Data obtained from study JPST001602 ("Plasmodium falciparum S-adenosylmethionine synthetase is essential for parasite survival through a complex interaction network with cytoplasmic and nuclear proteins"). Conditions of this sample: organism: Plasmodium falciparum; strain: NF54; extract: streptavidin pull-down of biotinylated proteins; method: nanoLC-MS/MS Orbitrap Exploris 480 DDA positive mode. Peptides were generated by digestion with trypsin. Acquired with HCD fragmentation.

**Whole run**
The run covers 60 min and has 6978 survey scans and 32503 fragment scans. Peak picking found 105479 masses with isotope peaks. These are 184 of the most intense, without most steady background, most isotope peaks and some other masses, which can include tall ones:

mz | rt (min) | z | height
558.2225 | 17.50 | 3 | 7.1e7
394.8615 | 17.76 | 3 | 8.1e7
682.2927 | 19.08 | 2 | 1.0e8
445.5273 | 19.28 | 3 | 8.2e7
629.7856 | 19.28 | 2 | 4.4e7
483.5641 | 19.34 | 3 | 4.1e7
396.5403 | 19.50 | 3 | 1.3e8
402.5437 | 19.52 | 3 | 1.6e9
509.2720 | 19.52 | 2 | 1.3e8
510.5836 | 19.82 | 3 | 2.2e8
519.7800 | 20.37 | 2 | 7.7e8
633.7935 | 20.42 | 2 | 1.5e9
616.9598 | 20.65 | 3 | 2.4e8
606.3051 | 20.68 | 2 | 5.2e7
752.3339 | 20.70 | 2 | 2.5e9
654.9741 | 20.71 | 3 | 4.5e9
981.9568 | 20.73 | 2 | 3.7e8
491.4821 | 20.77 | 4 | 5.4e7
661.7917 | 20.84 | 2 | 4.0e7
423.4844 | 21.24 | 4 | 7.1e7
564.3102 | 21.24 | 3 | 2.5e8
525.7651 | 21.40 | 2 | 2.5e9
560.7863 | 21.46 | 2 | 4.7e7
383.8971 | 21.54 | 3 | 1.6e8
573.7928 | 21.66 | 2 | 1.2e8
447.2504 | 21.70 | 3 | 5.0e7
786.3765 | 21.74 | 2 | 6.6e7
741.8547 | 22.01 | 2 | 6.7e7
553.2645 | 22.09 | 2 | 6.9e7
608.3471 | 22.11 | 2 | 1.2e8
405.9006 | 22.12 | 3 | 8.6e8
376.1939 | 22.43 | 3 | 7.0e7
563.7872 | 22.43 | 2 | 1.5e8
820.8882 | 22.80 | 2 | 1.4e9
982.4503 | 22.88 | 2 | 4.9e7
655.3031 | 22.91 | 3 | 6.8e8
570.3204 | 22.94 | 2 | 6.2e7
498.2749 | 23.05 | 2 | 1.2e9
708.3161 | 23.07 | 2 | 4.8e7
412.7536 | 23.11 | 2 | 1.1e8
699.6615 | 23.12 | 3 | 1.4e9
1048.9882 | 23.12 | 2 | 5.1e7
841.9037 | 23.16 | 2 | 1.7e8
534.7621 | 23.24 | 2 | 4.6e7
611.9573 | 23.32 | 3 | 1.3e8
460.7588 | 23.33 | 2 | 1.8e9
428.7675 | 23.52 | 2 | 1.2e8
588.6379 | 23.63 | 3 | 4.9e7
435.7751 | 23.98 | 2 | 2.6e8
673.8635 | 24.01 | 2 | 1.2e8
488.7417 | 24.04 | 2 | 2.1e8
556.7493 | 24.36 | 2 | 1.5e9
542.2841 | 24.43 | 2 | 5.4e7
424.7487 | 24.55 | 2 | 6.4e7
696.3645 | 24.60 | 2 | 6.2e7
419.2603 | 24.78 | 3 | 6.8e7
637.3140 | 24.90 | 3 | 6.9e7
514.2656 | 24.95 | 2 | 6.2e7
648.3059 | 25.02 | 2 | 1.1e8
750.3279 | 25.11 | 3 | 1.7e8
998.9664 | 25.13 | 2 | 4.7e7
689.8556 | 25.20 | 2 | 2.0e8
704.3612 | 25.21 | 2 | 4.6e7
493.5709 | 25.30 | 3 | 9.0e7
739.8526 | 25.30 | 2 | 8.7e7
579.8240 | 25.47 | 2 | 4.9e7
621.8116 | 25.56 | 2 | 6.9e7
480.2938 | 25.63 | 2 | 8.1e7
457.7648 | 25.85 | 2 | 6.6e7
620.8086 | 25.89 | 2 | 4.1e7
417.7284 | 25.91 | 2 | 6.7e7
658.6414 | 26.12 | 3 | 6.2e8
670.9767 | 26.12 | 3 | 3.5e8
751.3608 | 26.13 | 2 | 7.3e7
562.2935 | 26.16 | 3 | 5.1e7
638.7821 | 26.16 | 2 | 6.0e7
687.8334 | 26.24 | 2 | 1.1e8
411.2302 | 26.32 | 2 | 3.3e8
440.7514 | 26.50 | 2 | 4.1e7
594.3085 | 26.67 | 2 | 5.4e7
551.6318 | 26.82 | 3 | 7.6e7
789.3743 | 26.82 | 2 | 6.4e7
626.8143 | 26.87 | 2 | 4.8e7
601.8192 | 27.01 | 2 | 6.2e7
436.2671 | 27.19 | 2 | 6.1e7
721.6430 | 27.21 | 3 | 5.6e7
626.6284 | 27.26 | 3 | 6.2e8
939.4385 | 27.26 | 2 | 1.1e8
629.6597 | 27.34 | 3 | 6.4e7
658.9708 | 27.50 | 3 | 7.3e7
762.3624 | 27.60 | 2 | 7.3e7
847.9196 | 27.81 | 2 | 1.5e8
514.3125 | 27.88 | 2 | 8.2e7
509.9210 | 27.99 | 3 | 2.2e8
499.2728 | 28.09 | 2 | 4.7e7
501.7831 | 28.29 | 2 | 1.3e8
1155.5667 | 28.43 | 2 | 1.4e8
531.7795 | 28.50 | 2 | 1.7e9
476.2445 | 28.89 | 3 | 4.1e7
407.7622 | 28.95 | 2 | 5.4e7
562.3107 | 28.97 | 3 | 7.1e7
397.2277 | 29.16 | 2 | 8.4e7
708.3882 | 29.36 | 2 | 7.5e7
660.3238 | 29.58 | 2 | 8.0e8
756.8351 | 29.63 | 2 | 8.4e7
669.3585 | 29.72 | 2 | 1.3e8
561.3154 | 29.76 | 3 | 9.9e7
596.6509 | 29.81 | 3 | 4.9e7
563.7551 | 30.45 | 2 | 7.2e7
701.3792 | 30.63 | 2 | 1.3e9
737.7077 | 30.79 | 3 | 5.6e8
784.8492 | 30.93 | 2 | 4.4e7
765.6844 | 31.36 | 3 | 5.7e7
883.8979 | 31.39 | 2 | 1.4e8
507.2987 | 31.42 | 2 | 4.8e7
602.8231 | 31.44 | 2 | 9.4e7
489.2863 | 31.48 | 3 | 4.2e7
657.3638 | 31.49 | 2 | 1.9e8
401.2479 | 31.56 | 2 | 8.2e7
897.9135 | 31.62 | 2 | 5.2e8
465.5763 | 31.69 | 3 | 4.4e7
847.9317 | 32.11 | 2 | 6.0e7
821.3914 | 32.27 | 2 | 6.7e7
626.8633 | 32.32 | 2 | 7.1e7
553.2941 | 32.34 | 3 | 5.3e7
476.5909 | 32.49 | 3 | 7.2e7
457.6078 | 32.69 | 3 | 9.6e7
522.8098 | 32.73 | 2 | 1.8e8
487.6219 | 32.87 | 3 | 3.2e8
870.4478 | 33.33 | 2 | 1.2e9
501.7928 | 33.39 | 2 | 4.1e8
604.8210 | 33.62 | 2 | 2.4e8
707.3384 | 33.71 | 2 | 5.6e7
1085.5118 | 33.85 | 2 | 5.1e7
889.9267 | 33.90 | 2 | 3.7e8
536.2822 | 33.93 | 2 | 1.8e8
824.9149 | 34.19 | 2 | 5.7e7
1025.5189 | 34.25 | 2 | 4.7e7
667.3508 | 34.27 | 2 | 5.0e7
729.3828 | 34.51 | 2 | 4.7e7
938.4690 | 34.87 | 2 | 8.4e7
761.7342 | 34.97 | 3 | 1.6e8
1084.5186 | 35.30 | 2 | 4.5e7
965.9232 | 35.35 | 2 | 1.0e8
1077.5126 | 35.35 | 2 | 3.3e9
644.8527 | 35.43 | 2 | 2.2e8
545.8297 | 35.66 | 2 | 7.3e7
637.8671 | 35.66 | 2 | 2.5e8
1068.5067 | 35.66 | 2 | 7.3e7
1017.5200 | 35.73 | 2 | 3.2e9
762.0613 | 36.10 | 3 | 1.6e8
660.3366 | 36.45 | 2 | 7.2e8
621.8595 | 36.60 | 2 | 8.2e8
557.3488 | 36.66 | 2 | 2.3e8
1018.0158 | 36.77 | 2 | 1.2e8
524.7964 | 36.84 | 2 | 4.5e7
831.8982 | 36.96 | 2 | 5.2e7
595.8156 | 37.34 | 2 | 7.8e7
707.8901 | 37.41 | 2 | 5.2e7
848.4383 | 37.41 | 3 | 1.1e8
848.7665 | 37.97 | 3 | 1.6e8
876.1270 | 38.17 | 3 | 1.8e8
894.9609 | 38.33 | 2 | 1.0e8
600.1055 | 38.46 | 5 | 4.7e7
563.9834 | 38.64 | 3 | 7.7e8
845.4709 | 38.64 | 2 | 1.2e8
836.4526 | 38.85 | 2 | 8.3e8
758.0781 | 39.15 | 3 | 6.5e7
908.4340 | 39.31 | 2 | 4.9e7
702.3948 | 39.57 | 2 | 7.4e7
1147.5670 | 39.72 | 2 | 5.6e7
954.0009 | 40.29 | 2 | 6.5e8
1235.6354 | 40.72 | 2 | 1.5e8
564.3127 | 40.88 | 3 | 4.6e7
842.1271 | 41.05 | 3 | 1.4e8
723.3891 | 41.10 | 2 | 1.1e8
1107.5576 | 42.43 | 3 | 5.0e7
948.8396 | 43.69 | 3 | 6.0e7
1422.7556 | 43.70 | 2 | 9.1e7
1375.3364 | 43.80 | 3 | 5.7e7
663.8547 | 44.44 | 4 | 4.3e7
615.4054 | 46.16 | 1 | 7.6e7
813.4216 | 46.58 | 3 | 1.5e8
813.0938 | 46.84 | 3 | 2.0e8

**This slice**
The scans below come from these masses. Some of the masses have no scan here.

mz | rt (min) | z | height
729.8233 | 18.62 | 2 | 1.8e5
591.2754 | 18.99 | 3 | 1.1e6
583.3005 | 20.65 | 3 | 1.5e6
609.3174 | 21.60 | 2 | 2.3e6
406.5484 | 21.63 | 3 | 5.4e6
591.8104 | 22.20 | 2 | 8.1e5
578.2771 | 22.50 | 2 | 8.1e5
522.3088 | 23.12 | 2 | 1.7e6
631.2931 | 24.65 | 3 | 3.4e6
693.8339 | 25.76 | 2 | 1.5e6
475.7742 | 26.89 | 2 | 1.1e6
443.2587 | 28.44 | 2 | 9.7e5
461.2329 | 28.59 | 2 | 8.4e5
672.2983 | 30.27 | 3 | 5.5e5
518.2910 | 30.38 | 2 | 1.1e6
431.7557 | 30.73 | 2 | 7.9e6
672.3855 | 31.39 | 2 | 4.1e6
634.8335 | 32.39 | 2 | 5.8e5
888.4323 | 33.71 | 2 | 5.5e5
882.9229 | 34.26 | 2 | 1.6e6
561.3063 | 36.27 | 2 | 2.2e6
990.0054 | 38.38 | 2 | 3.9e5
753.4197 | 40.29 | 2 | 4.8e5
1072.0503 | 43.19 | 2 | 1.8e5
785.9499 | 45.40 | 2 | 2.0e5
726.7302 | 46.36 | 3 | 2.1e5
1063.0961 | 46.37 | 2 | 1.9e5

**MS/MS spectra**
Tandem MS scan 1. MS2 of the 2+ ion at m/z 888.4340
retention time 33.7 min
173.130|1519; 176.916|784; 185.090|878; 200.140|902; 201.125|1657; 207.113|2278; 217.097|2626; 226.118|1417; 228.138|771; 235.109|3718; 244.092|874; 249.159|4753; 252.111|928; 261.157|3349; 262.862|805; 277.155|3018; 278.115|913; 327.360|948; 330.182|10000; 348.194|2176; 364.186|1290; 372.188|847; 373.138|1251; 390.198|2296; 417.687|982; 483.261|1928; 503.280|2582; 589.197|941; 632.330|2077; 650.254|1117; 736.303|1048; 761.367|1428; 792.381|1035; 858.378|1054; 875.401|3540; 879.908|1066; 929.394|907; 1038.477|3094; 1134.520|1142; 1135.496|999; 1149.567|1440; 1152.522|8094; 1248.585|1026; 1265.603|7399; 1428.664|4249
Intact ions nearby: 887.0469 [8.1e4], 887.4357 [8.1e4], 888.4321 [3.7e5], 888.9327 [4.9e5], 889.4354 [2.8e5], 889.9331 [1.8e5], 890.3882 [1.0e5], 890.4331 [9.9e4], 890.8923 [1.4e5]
Peak identities: {"261.157": "y_2", "390.198": "y_3", "503.280": "y_4", "632.330": "y_5", "761.367": "y_6", "875.401": "y_7", "1038.477": "y_8", "1152.522": "y_9", "1265.603": "y_10", "1428.664": "y_11", "235.109": "b_2", "348.194": "b_3", "372.188": "y_3-H2O", "858.378": "y_7-NH3", "1134.520": "y_9-H2O", "1135.496": "y_9-NH3", "1248.585": "y_10-NH3", "217.097": "b_2-H2O", "330.182": "b_3-H2O", "207.113": "a_2", "879.908": "precursor-NH3^2", "173.130": "int(SL-CO)", "201.125": "int(SL)", "244.092": "int(NE)", "249.159": "int(LY-CO)", "277.155": "int(LY)", "278.115": "int(NY)", "364.186": "int(SLY)", "373.138": "int(NEE)"}
Candidates, best first:
1. FSLYINYNEELENK | 99%

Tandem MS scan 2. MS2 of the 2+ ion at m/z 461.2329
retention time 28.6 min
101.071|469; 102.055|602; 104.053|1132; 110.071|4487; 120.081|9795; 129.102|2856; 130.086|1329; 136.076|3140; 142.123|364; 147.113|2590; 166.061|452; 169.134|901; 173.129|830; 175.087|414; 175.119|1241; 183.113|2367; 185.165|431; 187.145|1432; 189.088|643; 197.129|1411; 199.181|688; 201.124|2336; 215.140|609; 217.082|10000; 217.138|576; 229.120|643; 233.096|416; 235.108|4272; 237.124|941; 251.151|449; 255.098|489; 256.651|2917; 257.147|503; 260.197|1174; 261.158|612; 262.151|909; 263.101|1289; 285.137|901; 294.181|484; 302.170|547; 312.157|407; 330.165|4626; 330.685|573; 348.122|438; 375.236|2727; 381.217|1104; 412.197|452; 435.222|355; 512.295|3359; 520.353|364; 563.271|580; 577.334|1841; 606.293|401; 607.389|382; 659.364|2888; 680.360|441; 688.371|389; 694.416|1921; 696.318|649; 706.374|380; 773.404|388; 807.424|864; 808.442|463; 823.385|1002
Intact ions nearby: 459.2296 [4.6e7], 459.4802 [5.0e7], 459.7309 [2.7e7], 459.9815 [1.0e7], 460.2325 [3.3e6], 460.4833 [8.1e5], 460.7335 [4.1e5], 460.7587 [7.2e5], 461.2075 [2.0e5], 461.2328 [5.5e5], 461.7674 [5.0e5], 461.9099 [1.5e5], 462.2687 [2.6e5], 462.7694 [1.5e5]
Peak identities: {"175.119": "y_1", "262.151": "y_2", "375.236": "y_3", "512.295": "y_4", "256.651": "y_4^2", "659.364": "y_5", "263.101": "b_2", "235.108": "a_2", "110.071": "immonium H", "120.081": "immonium F"}
Candidates, best first:
1. DFFHLSR | 98%

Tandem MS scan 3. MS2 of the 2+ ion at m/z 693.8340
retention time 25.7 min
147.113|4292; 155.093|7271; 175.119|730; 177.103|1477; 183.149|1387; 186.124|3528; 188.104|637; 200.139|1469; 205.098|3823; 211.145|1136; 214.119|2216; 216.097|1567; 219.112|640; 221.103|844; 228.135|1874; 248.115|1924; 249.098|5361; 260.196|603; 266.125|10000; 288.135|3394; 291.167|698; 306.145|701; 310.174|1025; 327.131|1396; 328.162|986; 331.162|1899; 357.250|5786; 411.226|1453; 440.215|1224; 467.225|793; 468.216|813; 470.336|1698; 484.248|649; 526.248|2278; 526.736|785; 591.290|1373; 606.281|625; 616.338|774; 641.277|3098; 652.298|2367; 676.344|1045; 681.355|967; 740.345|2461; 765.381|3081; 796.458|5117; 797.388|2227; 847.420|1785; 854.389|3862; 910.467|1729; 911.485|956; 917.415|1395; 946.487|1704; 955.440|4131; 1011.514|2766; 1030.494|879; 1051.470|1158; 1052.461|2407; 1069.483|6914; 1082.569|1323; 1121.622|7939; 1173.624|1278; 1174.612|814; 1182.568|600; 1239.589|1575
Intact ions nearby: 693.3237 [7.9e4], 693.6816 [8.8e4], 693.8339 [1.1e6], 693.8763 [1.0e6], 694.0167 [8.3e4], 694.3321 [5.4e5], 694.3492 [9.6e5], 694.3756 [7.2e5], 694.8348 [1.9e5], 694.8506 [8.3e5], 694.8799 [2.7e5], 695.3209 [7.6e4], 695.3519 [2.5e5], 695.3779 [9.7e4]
Peak identities: {"147.113": "y_1", "310.174": "y_2", "411.226": "y_3", "526.248": "y_4", "641.277": "y_5", "740.345": "y_6", "854.389": "y_7", "955.440": "y_8", "1069.483": "y_9", "1182.568": "y_10", "1239.589": "y_11", "205.098": "b_2", "1051.470": "y_9-H2O", "1052.461": "y_9-NH3", "526.736": "y_9-NH3^2", "177.103": "a_2"}
Candidates, best first:
1. FGINTNVDDTYK | 99%
Further peaks fit a co-eluting peptide: HQPIDPNDIPLK (2+), giving y_2 260.196, b_2 266.125, y_3 357.250, y_4 470.336, b_5 591.290, y_7 796.458, y_8 911.485, b_8 917.415, b_9 1030.494, y_10 1121.622

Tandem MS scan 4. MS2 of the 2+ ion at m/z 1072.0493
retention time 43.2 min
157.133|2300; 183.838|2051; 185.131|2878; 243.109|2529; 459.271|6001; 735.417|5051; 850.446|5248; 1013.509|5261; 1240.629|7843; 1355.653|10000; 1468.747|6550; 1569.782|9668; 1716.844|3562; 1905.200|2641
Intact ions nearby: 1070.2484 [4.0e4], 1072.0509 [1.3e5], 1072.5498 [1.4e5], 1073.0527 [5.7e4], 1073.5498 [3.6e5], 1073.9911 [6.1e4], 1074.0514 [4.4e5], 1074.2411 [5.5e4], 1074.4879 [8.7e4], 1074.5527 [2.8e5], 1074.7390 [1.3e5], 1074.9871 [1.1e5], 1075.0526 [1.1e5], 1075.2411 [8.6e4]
Peak identities: {"459.271": "y_4", "735.417": "y_6", "850.446": "y_7", "1013.509": "y_8", "1240.629": "y_10", "1355.653": "y_11", "1468.747": "y_12", "1569.782": "y_13", "1716.844": "y_14", "185.131": "b_2", "157.133": "a_2", "243.109": "int(QN)"}
Candidates, best first:
1. ALQNFTIDNIYDYIGLNR | 99%

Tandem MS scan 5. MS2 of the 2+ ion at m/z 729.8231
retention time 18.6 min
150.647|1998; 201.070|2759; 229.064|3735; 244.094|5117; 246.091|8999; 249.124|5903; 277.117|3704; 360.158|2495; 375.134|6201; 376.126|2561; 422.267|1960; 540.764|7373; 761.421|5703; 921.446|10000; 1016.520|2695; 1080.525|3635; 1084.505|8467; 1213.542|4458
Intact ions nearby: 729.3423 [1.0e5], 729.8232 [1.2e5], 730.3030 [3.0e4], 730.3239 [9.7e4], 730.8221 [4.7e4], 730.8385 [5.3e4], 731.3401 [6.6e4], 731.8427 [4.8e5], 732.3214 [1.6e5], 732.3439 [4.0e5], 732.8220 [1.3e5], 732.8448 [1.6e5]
Peak identities: {"761.421": "y_7", "921.446": "y_8", "1084.505": "y_9", "1213.542": "y_10", "246.091": "b_2", "375.134": "b_3", "229.064": "b_2-NH3", "244.094": "int(NE)", "376.126": "int(C(+57.02)TN)"}
Candidates, best first:
1. MNEYC(+57.02)TNNSVVK | 90%

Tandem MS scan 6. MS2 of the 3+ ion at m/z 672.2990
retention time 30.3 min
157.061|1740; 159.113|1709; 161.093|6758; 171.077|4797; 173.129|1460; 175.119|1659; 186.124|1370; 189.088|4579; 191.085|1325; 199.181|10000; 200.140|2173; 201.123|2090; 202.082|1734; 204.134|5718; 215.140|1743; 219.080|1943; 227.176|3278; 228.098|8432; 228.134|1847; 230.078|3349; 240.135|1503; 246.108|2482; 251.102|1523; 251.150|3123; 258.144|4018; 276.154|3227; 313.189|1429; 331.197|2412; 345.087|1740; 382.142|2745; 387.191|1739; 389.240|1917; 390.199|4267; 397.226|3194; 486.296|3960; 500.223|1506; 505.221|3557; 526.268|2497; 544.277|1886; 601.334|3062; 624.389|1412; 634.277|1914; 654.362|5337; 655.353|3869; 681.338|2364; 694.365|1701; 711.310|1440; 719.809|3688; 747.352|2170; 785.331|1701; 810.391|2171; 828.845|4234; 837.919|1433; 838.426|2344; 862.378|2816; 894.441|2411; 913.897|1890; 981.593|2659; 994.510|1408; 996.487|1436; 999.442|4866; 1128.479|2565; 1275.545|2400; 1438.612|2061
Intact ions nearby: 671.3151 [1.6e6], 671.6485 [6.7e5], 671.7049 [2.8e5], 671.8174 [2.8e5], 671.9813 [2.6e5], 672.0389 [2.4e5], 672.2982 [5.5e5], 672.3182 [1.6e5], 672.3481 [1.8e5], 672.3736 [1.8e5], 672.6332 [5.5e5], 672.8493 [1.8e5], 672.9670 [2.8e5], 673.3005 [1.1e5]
Peak identities: {"204.134": "y_2", "390.199": "y_4", "505.221": "y_5", "747.352": "y_7", "862.378": "y_8", "999.442": "y_9", "500.223": "y_9^2", "1128.479": "y_10", "1275.545": "y_11", "1438.612": "y_12", "719.809": "y_12^2", "785.331": "y_13^2", "828.845": "y_14^2", "913.897": "y_16^2", "189.088": "b_2", "246.108": "b_3", "186.124": "y_2-H2O", "171.077": "b_2-H2O", "228.098": "b_3-H2O", "161.093": "a_2", "173.129": "int(IS-CO)", "191.085": "int(SM-CO)", "201.123": "int(IS)", "219.080": "int(SM)", "240.135": "int(GIS-H2O)", "258.144": "int(GIS)", "382.142": "int(SMY)"}
Candidates, best first:
1. STGISMYFEHDLEDGEGK | 99%

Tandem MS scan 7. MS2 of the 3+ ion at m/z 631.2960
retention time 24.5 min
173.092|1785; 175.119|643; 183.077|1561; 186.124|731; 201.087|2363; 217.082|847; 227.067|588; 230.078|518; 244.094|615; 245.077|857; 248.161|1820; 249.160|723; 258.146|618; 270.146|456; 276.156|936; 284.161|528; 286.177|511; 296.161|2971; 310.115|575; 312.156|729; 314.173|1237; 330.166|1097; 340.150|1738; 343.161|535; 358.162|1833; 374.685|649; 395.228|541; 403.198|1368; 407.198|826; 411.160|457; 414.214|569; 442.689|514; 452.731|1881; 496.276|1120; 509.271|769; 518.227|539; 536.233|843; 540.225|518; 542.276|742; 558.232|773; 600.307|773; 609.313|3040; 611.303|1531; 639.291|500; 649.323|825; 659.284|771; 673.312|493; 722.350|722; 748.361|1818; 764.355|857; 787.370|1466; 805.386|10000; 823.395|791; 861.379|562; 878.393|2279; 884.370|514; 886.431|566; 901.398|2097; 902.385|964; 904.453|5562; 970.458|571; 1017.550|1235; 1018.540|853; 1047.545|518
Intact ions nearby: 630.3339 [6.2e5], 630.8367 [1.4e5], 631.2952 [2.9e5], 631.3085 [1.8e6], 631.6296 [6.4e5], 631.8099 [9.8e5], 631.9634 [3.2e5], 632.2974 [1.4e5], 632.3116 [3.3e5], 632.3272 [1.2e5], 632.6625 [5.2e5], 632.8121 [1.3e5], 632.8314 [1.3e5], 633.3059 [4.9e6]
Peak identities: {"276.156": "y_2", "407.198": "y_3", "536.233": "y_4", "649.323": "y_5", "764.355": "y_6", "878.393": "y_7", "414.214": "b_3", "542.276": "b_4", "673.312": "b_5", "901.398": "b_7", "258.146": "y_2-H2O", "518.227": "y_4-H2O", "884.370": "b_7-NH3", "442.689": "b_7-NH3^2", "249.160": "a_2"}
Candidates, best first:
1. YIHQMNNINDIEMEK | 99%

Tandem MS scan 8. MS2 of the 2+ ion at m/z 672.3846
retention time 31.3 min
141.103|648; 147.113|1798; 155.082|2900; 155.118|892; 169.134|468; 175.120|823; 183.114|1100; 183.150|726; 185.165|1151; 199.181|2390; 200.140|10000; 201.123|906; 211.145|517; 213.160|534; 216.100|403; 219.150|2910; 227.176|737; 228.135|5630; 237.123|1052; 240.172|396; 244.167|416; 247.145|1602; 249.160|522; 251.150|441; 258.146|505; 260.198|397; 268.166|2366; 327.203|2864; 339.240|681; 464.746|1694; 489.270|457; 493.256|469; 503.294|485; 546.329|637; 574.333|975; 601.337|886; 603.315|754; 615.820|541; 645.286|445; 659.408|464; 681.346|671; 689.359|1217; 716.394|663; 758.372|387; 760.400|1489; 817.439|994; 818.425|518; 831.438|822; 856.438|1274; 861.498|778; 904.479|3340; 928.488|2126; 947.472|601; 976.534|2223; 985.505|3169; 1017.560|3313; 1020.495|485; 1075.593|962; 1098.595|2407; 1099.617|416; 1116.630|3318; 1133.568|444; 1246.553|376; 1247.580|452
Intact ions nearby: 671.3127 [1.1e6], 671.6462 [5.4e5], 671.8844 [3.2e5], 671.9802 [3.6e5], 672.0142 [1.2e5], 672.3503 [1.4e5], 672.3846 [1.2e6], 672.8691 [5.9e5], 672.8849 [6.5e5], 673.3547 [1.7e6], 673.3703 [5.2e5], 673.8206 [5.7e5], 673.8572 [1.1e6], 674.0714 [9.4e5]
Peak identities: {"147.113": "y_1", "260.198": "y_2", "489.270": "y_4", "603.315": "y_5", "716.394": "y_6", "817.439": "y_7", "904.479": "y_8", "1017.560": "y_9", "1116.630": "y_10", "228.135": "b_2", "327.203": "b_3", "1099.617": "y_10-NH3", "200.140": "a_2", "183.114": "int(LS-H2O)", "185.165": "int(IV-CO)", "201.123": "int(LS)", "213.160": "int(IV)"}
Candidates, best first:
1. NIVLSTLNNDIK | 99%

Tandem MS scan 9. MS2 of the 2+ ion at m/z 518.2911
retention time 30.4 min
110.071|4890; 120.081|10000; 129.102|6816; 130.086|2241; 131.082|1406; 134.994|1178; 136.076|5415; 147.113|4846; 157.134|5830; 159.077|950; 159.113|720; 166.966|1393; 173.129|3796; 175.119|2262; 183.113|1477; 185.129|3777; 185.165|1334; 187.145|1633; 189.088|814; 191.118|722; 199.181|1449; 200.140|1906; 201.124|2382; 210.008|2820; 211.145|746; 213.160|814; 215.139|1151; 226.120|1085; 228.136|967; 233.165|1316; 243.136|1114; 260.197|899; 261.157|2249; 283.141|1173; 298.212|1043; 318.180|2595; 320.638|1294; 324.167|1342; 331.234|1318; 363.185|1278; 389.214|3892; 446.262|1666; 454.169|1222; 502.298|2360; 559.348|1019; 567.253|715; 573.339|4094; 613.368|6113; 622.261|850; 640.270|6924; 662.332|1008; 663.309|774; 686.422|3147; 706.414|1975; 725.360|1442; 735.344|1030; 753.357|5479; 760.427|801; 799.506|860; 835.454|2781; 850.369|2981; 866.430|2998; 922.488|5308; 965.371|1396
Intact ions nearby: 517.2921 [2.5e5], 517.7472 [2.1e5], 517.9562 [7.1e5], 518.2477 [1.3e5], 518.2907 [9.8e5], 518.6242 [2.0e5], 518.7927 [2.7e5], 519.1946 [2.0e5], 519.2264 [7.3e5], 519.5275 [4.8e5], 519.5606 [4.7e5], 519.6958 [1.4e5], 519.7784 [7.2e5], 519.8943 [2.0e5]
Peak identities: {"147.113": "y_1", "260.197": "y_2", "331.234": "y_3", "446.262": "y_4", "559.348": "y_5", "706.414": "y_6", "835.454": "y_7", "922.488": "y_8", "201.124": "b_2", "129.102": "y_1-H2O", "130.086": "y_1-NH3", "183.113": "b_2-H2O", "173.129": "a_2", "120.081": "immonium F"}
Candidates, best first:
1. ISEFIDAIK | 99%
Further peaks fit a co-eluting peptide: SVHSNDIIIALAGNK (3+), giving y_2 261.157, y_3 318.180, b_3 324.167, y_4 389.214, y_5 502.298, y_6 573.339, b_6 640.270, y_7 686.422, b_7 753.357, y_8 799.506

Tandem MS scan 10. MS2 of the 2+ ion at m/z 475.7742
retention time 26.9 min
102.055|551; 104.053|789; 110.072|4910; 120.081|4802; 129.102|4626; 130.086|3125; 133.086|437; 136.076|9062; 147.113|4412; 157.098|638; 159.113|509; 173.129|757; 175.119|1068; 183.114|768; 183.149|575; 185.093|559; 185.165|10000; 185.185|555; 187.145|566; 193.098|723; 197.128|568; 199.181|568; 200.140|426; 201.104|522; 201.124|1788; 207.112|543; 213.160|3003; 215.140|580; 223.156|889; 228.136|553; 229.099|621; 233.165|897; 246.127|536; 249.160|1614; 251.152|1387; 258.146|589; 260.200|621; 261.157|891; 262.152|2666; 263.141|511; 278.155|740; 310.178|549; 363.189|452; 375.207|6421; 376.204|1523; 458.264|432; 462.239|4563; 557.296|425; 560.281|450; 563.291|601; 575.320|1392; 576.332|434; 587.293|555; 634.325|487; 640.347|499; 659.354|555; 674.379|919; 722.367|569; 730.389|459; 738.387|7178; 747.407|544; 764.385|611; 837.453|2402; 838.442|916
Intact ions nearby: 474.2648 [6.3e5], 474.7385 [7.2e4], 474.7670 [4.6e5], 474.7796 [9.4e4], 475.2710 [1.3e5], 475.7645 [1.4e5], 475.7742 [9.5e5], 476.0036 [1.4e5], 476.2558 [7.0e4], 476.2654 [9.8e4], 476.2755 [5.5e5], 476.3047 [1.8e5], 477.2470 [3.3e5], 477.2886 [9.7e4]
Peak identities: {"147.113": "y_1", "278.155": "y_2", "375.207": "y_3", "462.239": "y_4", "575.320": "y_5", "738.387": "y_6", "837.453": "y_7", "213.160": "b_2", "129.102": "y_1-H2O", "130.086": "y_1-NH3", "185.165": "a_2", "157.098": "int(SP-CO)", "173.129": "int(IS-CO)", "183.114": "int(IS-H2O)", "185.093": "int(SP)", "201.104": "int(PM-CO)", "201.124": "int(IS)", "229.099": "int(PM)", "263.141": "int(VY)", "104.053": "immonium M", "136.076": "immonium Y"}
Candidates, best first:
1. IVYISPMK | 99%

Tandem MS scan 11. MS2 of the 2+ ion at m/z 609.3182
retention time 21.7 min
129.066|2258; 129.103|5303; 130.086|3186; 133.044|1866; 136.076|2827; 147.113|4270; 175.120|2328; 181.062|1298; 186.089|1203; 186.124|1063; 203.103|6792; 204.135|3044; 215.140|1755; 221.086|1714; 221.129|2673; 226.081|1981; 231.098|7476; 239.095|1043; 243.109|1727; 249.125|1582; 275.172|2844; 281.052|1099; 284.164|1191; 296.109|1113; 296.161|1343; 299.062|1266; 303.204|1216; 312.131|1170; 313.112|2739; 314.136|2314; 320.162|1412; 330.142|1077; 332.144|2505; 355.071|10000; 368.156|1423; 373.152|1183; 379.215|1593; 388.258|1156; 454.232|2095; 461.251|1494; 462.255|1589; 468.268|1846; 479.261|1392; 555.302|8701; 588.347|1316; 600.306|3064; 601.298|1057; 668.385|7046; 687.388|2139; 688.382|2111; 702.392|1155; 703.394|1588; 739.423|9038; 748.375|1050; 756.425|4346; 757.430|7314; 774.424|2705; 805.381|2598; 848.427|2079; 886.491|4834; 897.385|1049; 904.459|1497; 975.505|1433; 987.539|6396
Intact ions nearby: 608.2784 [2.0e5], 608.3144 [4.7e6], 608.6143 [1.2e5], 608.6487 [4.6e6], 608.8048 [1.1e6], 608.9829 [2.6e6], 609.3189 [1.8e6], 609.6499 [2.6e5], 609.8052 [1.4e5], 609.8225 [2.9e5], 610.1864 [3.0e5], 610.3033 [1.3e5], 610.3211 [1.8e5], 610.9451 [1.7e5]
Peak identities: {"175.120": "y_1", "468.268": "y_4", "555.302": "y_5", "668.385": "y_6", "739.423": "y_7", "886.491": "y_8", "987.539": "y_9", "231.098": "b_2", "332.144": "b_3", "314.136": "b_3-H2O", "203.103": "a_2", "320.162": "int(TFA)"}
Candidates, best first:
1. TETFAISGHVR | 99%

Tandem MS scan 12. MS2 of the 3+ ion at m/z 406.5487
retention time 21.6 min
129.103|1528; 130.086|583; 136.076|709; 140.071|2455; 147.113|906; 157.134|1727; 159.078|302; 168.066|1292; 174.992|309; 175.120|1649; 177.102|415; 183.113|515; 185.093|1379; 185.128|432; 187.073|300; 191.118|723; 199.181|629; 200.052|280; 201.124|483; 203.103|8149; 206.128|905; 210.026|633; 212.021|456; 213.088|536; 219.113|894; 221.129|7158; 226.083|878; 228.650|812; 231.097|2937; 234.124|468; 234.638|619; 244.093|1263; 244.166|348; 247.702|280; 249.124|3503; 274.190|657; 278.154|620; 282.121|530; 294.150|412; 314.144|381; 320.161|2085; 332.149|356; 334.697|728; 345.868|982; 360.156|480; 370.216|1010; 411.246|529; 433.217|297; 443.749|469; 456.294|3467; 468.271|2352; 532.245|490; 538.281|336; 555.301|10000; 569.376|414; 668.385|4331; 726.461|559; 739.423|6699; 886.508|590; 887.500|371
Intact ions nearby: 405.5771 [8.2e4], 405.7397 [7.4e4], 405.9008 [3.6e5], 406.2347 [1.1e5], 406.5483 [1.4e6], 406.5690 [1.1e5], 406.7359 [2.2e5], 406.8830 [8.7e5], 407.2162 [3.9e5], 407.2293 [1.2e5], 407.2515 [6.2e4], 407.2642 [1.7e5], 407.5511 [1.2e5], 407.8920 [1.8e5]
Same neutral mass as scan 11, at another charge and at about the same time. Recurring here: scan 11's b_2, b_3, y_1, y_4, y_5, y_6 and y_7.
Peak identities: {"175.120": "y_1", "274.190": "y_2", "411.246": "y_3", "206.128": "y_3^2", "468.271": "y_4", "234.638": "y_4^2", "555.301": "y_5", "278.154": "y_5^2", "668.385": "y_6", "334.697": "y_6^2", "739.423": "y_7", "370.216": "y_7^2", "443.749": "y_8^2", "231.097": "b_2", "332.149": "b_3", "538.281": "y_5-NH3", "213.088": "b_2-H2O", "532.245": "b_5-H2O", "203.103": "a_2", "157.134": "int(AI-CO)", "183.113": "int(IS-H2O)", "185.128": "int(AI)", "191.118": "int(FA-CO)", "201.124": "int(IS)", "219.113": "int(FA)", "221.129": "int(TF-CO)", "249.124": "int(TF)", "282.121": "int(SGH)", "320.161": "int(TFA)"}
Candidates, best first:
1. TETFAISGHVR | 99%

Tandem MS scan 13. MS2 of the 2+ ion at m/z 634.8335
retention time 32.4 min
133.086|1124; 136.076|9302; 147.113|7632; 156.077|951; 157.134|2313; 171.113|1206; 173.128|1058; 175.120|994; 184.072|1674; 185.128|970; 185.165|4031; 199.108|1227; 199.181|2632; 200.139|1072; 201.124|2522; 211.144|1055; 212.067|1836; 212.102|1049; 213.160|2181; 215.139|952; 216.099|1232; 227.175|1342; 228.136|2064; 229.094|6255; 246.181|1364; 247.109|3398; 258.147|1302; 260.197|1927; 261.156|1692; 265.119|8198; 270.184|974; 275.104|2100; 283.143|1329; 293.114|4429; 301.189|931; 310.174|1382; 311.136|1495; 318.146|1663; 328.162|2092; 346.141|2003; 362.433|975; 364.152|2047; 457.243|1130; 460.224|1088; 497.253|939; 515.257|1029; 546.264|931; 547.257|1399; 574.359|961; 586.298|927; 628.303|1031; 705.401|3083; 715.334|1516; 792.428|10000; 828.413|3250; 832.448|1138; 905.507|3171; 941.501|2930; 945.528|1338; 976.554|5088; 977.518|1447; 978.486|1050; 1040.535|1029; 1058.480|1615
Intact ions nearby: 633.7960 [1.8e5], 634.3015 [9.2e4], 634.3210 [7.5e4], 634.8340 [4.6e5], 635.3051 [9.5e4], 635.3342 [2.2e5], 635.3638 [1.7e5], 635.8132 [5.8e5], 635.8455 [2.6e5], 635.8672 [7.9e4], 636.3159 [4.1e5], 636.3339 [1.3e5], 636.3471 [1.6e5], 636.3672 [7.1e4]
Peak identities: {"147.113": "y_1", "246.181": "y_2", "574.359": "y_5", "705.401": "y_6", "792.428": "y_7", "976.554": "y_9", "293.114": "b_2", "364.152": "b_3", "275.104": "b_2-H2O", "346.141": "b_3-H2O", "265.119": "a_2", "157.134": "int(AL-CO)", "173.128": "int(LS-CO)", "185.128": "int(AL)", "185.165": "int(LV-CO)", "200.139": "int(NL-CO)", "201.124": "int(LS)", "213.160": "int(LV)", "216.099": "int(TN)", "228.136": "int(NL)", "460.224": "int(MTNL)", "136.076": "immonium Y"}
Candidates, best first:
1. EYALSMTNLVK | 99%

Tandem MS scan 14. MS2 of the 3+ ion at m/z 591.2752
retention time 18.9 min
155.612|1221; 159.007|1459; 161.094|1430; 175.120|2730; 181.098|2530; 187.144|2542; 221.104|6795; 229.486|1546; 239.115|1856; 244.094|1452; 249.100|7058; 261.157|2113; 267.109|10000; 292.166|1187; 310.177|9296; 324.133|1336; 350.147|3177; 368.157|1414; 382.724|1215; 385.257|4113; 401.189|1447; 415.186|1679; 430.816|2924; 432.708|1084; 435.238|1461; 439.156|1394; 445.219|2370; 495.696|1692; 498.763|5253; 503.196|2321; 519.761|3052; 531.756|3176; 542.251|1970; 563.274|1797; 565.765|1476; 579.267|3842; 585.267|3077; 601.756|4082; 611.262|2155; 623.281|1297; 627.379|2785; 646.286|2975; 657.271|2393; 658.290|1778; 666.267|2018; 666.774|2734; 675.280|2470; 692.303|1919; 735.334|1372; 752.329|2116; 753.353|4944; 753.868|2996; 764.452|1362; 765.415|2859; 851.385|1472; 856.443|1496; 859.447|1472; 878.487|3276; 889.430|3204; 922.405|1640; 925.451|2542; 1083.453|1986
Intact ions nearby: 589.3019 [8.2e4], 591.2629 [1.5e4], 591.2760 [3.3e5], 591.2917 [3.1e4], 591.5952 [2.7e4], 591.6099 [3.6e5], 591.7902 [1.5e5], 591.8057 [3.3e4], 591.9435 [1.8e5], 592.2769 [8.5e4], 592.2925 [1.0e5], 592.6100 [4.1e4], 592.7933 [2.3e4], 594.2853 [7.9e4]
Peak identities: {"310.177": "y_2", "765.415": "y_6", "925.451": "y_7", "531.756": "y_8^2", "646.286": "y_10^2", "753.353": "y_12^2", "267.109": "b_2", "368.157": "b_3", "675.280": "b_11^2", "292.166": "y_2-H2O", "249.100": "b_2-H2O", "350.147": "b_3-H2O", "692.303": "b_6-H2O", "415.186": "b_7-H2O^2", "495.696": "b_8-NH3^2", "601.756": "b_10-H2O^2", "666.267": "b_11-H2O^2", "666.774": "b_11-NH3^2", "239.115": "a_2", "585.267": "precursor-H2O^3", "244.094": "int(NE)", "503.196": "int(C(+57.02)VNE)"}
Candidates, best first:
1. EHTINDHC(+57.02)VNEIYK | 99%

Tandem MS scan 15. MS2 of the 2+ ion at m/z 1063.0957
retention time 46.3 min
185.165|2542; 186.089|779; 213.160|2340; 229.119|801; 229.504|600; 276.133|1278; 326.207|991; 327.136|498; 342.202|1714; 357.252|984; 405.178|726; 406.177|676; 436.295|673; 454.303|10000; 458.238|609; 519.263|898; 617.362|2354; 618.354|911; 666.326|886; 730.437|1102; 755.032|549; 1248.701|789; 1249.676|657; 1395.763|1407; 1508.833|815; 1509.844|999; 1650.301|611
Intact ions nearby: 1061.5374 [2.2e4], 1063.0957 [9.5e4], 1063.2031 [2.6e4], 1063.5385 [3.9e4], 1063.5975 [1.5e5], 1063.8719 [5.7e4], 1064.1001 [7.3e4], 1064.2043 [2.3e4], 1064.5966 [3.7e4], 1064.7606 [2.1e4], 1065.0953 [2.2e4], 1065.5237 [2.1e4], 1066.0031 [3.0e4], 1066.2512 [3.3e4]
Peak identities: {"357.252": "y_3", "454.303": "y_4", "617.362": "y_5", "730.437": "y_6", "1248.701": "y_10", "1395.763": "y_11", "213.160": "b_2", "342.202": "b_3", "1508.833": "b_12", "436.295": "y_4-H2O", "185.165": "a_2", "229.119": "int(VE)", "276.133": "int(FQ)", "405.178": "int(EFQ)", "1509.844": "b_12 iso1"}
Candidates, best first:
1. IVEFQLFNQYIIYPPLK | 99%

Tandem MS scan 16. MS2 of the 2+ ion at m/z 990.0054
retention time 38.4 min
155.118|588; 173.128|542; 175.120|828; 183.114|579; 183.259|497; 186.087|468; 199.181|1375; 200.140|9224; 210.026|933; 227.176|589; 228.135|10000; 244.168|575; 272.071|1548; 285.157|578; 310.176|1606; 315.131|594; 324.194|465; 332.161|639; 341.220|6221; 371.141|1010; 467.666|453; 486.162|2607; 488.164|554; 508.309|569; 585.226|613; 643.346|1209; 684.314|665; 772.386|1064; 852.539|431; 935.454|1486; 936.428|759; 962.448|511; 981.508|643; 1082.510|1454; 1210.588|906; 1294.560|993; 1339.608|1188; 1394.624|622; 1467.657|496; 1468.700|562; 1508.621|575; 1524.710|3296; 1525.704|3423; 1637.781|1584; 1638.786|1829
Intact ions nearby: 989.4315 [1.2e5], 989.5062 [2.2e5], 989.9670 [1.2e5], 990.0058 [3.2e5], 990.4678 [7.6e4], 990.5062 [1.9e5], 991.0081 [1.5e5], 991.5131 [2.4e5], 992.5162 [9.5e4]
Peak identities: {"310.176": "y_2", "643.346": "y_5", "772.386": "y_6", "935.454": "y_7", "1082.510": "y_8", "1210.588": "y_9", "1339.608": "y_10", "1467.657": "y_11", "1524.710": "y_12", "1637.781": "y_13", "228.135": "b_2", "341.220": "b_3", "324.194": "b_3-NH3", "200.140": "a_2", "186.087": "int(GQ)", "199.181": "int(II-CO)", "227.176": "int(II)", "315.131": "int(GQE)", "1525.704": "y_12 iso1", "1638.786": "y_13 iso1"}
Candidates, best first:
1. NIIIGQEQFYESFVYK with an M+1 precursor | 99%

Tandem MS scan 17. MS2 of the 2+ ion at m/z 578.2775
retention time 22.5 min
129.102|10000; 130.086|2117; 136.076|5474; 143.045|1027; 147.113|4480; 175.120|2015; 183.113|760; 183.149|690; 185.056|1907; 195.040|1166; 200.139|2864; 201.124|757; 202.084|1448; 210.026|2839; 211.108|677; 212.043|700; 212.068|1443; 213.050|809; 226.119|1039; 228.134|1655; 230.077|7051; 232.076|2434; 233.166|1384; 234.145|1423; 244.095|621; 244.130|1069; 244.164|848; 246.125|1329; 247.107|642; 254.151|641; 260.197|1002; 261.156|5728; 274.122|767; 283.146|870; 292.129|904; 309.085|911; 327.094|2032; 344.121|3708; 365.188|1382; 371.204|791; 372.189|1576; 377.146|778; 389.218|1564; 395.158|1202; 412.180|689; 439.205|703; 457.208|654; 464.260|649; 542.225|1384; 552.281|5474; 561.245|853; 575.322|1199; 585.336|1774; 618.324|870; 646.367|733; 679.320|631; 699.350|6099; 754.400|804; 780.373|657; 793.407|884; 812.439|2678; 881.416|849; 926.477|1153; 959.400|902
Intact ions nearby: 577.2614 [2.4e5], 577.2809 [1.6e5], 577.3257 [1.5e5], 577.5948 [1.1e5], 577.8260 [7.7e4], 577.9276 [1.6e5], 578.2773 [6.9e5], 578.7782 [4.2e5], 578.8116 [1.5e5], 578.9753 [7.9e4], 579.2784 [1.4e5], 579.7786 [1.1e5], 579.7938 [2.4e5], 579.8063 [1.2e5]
Peak identities: {"147.113": "y_1", "261.156": "y_2", "389.218": "y_3", "552.281": "y_4", "699.350": "y_5", "812.439": "y_6", "926.477": "y_7", "230.077": "b_2", "344.121": "b_3", "457.208": "b_4", "129.102": "y_1-H2O", "130.086": "y_1-NH3", "244.130": "y_2-NH3", "371.204": "y_3-H2O", "372.189": "y_3-NH3", "212.068": "b_2-H2O", "213.050": "b_2-NH3", "327.094": "b_3-NH3", "202.084": "a_2", "200.139": "int(NL-CO)", "228.134": "int(NL)", "292.129": "int(YQ)", "136.076": "immonium Y"}
Candidates, best first:
1. DNNLFYQNK | 99%

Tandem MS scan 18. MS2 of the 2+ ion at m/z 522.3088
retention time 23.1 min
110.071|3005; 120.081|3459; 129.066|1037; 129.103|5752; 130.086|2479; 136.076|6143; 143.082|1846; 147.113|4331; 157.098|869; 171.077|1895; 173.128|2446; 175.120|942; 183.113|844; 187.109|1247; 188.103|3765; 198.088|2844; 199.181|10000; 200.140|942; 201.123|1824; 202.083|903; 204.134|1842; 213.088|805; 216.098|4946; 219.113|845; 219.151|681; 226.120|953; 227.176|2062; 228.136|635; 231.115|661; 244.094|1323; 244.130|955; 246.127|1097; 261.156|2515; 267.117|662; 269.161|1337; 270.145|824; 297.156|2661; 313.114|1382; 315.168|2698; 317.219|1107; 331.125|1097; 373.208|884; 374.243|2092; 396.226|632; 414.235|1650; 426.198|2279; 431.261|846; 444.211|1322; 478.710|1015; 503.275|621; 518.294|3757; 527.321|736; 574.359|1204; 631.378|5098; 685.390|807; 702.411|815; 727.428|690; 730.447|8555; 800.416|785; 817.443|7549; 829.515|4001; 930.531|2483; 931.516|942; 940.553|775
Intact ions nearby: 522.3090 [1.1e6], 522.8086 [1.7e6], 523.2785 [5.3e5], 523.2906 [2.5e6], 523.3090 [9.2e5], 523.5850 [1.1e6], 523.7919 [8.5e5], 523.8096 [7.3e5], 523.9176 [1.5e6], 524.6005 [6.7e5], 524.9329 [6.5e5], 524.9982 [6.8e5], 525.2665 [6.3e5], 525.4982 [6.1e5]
Peak identities: {"147.113": "y_1", "261.156": "y_2", "374.243": "y_3", "574.359": "y_5", "702.411": "y_6", "817.443": "y_7", "930.531": "y_8", "227.176": "b_2", "129.103": "y_1-H2O", "130.086": "y_1-NH3", "244.130": "y_2-NH3", "685.390": "y_6-NH3", "800.416": "y_7-NH3", "199.181": "a_2", "313.114": "int(DQS-H2O)", "331.125": "int(DQS)", "444.211": "int(IDQS)"}
Candidates, best first:
1. IIDQSIINK | 99%

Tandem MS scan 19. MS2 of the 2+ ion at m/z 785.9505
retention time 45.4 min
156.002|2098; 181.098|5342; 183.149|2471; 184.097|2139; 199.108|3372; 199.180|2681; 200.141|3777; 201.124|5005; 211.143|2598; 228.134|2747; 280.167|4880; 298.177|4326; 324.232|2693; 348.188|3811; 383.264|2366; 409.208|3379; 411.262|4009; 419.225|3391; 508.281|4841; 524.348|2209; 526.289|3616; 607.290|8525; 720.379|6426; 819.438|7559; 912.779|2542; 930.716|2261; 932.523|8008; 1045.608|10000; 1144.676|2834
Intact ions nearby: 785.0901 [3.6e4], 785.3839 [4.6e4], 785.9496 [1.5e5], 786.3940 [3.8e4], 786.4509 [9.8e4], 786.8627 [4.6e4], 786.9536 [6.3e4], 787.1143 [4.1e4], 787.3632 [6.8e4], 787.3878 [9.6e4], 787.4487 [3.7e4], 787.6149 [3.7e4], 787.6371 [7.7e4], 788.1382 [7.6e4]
Peak identities: {"348.188": "y_4", "419.225": "y_5", "607.290": "y_7", "720.379": "y_8", "819.438": "y_9", "932.523": "y_10", "1045.608": "y_11", "1144.676": "y_12", "526.289": "b_5", "409.208": "b_4-H2O", "508.281": "b_5-H2O", "201.124": "a_2", "298.177": "a_3", "181.098": "int(PT-H2O)", "183.149": "int(LP-CO)", "199.108": "int(PT)", "211.143": "int(LP)", "383.264": "int(IVIG)", "411.262": "int(LPTV)", "524.348": "int(PTVII)"}
Candidates, best first:
1. DLPTVIIVIGMAGSGK | 99%

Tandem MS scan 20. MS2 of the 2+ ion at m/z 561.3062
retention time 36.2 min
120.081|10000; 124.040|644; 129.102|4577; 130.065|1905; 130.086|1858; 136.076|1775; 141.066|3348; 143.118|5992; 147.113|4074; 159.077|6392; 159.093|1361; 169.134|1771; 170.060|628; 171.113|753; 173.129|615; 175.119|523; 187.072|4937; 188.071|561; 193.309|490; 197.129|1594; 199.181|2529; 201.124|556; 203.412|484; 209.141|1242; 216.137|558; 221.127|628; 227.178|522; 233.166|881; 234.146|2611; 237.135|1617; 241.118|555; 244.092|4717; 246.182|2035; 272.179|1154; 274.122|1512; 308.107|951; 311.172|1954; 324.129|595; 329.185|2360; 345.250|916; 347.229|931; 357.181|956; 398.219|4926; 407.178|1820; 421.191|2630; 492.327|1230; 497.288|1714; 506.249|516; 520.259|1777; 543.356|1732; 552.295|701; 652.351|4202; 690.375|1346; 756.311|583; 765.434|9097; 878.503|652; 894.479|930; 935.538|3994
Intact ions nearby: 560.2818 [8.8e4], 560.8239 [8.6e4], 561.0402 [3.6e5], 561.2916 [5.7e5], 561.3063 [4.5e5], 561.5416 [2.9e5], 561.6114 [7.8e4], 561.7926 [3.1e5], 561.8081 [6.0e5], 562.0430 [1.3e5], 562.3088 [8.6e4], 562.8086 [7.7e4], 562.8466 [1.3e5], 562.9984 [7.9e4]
Peak identities: {"147.113": "y_1", "246.182": "y_2", "345.250": "y_3", "652.351": "y_5", "765.434": "y_6", "935.538": "y_8", "187.072": "b_2", "244.092": "b_3", "357.181": "b_4", "129.102": "y_1-H2O", "130.086": "y_1-NH3", "159.077": "a_2", "329.185": "a_4", "552.295": "precursor-H2O^2", "143.118": "int(GI-CO)", "171.113": "int(GI)", "274.122": "int(LC(+57.02))", "308.107": "int(C(+57.02)F)", "407.178": "int(C(+57.02)FV)", "421.191": "int(LC(+57.02)F)", "520.259": "int(LC(+57.02)FV)", "120.081": "immonium F"}
Candidates, best first:
1. GEGILC(+57.02)FVVK | 99%

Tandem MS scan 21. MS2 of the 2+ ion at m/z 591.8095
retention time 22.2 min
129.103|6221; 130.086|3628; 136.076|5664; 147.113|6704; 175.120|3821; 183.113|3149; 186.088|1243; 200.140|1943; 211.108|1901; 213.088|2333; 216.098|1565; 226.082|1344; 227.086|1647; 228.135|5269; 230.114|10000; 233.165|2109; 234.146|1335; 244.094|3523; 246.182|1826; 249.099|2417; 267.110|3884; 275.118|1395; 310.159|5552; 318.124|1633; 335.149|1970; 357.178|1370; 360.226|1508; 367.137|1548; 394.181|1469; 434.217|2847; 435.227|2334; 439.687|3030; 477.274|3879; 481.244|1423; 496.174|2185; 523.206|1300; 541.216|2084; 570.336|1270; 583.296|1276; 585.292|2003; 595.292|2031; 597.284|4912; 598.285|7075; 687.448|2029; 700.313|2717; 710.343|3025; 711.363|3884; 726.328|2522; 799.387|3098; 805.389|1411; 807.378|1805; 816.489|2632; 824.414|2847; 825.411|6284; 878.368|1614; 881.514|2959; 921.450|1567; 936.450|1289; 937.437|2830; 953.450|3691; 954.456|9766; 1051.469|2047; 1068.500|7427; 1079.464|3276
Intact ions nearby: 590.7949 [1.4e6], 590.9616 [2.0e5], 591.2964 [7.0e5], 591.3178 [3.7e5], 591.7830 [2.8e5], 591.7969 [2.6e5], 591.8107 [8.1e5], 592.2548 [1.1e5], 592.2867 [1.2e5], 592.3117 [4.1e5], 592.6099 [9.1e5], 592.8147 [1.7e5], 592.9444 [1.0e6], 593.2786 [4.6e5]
Peak identities: {"147.113": "y_1", "246.182": "y_2", "360.226": "y_3", "687.448": "y_6", "816.489": "y_7", "477.274": "y_8^2", "367.137": "b_3", "496.174": "b_4", "937.437": "b_8", "129.103": "y_1-H2O", "130.086": "y_1-NH3", "805.389": "b_7-H2O", "583.296": "precursor-NH3^2"}
Candidates, best first:
1. DNHELTINVK | 99%
Further peaks fit a co-eluting peptide: INENLYVC(+57.02)R (2+), giving y_1 175.120, b_2 228.135, y_2 335.149, b_3 357.178, y_3 434.217, y_4 597.284, y_6 824.414, y_7 953.450

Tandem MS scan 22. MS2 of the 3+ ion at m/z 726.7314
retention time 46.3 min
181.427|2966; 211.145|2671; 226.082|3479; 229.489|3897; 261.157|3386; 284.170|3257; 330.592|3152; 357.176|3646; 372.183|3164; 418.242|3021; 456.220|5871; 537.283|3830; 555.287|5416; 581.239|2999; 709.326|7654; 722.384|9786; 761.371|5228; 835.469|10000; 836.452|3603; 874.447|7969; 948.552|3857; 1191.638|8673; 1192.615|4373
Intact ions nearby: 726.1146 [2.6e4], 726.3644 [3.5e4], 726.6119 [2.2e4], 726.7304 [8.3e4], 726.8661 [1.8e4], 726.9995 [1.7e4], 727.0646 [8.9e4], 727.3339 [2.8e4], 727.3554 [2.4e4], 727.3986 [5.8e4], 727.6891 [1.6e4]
Peak identities: {"261.157": "y_2", "761.371": "y_6", "874.447": "y_7", "722.384": "b_6", "835.469": "b_7", "418.242": "b_7^2", "948.552": "b_8", "1191.638": "b_10", "357.176": "int(IEN)"}
Candidates, best first:
1. LRPEPEIIENILEELENK | 90%

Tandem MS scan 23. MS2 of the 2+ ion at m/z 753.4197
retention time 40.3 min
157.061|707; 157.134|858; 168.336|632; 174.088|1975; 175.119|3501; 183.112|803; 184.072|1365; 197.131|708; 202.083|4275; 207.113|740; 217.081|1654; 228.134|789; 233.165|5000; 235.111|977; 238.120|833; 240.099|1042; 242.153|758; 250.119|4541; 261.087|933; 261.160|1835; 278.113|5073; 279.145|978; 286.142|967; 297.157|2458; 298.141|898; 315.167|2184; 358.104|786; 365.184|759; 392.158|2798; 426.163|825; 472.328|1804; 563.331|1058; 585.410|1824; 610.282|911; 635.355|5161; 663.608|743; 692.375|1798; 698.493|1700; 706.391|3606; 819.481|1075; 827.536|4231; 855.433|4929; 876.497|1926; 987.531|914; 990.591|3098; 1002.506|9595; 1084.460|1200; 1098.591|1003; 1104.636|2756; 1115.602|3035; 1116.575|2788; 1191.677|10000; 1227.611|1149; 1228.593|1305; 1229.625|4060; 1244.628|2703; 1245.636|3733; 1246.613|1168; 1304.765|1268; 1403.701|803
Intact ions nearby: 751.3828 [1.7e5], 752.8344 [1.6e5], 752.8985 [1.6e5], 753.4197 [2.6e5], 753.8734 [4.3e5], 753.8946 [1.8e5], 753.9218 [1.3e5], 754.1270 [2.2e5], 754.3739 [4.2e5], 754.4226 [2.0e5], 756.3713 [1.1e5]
Peak identities: {"175.119": "y_1", "472.328": "y_4", "585.410": "y_5", "698.493": "y_6", "827.536": "y_7", "990.591": "y_8", "1104.636": "y_9", "1191.677": "y_10", "1304.765": "y_11", "202.083": "b_2", "315.167": "b_3", "184.072": "b_2-H2O", "297.157": "b_3-H2O", "298.141": "b_3-NH3", "174.088": "a_2"}
Candidates, best first:
1. NSISNYELLALIR | 99%
Further peaks fit a co-eluting peptide: NYNIFYEFIQR (2+), giving b_2 278.113, b_3 392.158, y_4 563.331, y_5 692.375, y_6 855.433, y_7 1002.506

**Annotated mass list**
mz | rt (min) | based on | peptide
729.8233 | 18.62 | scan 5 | MNEYC(+57.02)TNNSVVK
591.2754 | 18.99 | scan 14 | EHTINDHC(+57.02)VNEIYK
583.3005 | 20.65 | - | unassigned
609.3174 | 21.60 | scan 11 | TETFAISGHVR
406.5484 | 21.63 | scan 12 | TETFAISGHVR
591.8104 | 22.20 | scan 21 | DNHELTINVK
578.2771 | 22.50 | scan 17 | DNNLFYQNK
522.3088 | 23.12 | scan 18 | IIDQSIINK
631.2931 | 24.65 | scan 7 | YIHQMNNINDIEMEK
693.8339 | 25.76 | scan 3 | FGINTNVDDTYK
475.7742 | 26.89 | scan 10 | IVYISPMK
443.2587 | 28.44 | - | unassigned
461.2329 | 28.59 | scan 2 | DFFHLSR
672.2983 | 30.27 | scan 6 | STGISMYFEHDLEDGEGK
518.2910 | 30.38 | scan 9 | ISEFIDAIK
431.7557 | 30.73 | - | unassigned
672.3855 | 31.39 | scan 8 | NIVLSTLNNDIK
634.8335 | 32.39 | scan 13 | EYALSMTNLVK
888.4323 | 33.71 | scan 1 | FSLYINYNEELENK
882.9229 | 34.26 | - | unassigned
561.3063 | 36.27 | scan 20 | GEGILC(+57.02)FVVK
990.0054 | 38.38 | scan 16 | NIIIGQEQFYESFVYK with an M+1 precursor
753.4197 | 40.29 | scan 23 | NSISNYELLALIR
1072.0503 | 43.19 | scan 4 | ALQNFTIDNIYDYIGLNR
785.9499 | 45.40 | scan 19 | DLPTVIIVIGMAGSGK
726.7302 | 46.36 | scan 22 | LRPEPEIIENILEELENK
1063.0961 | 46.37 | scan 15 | IVEFQLFNQYIIYPPLK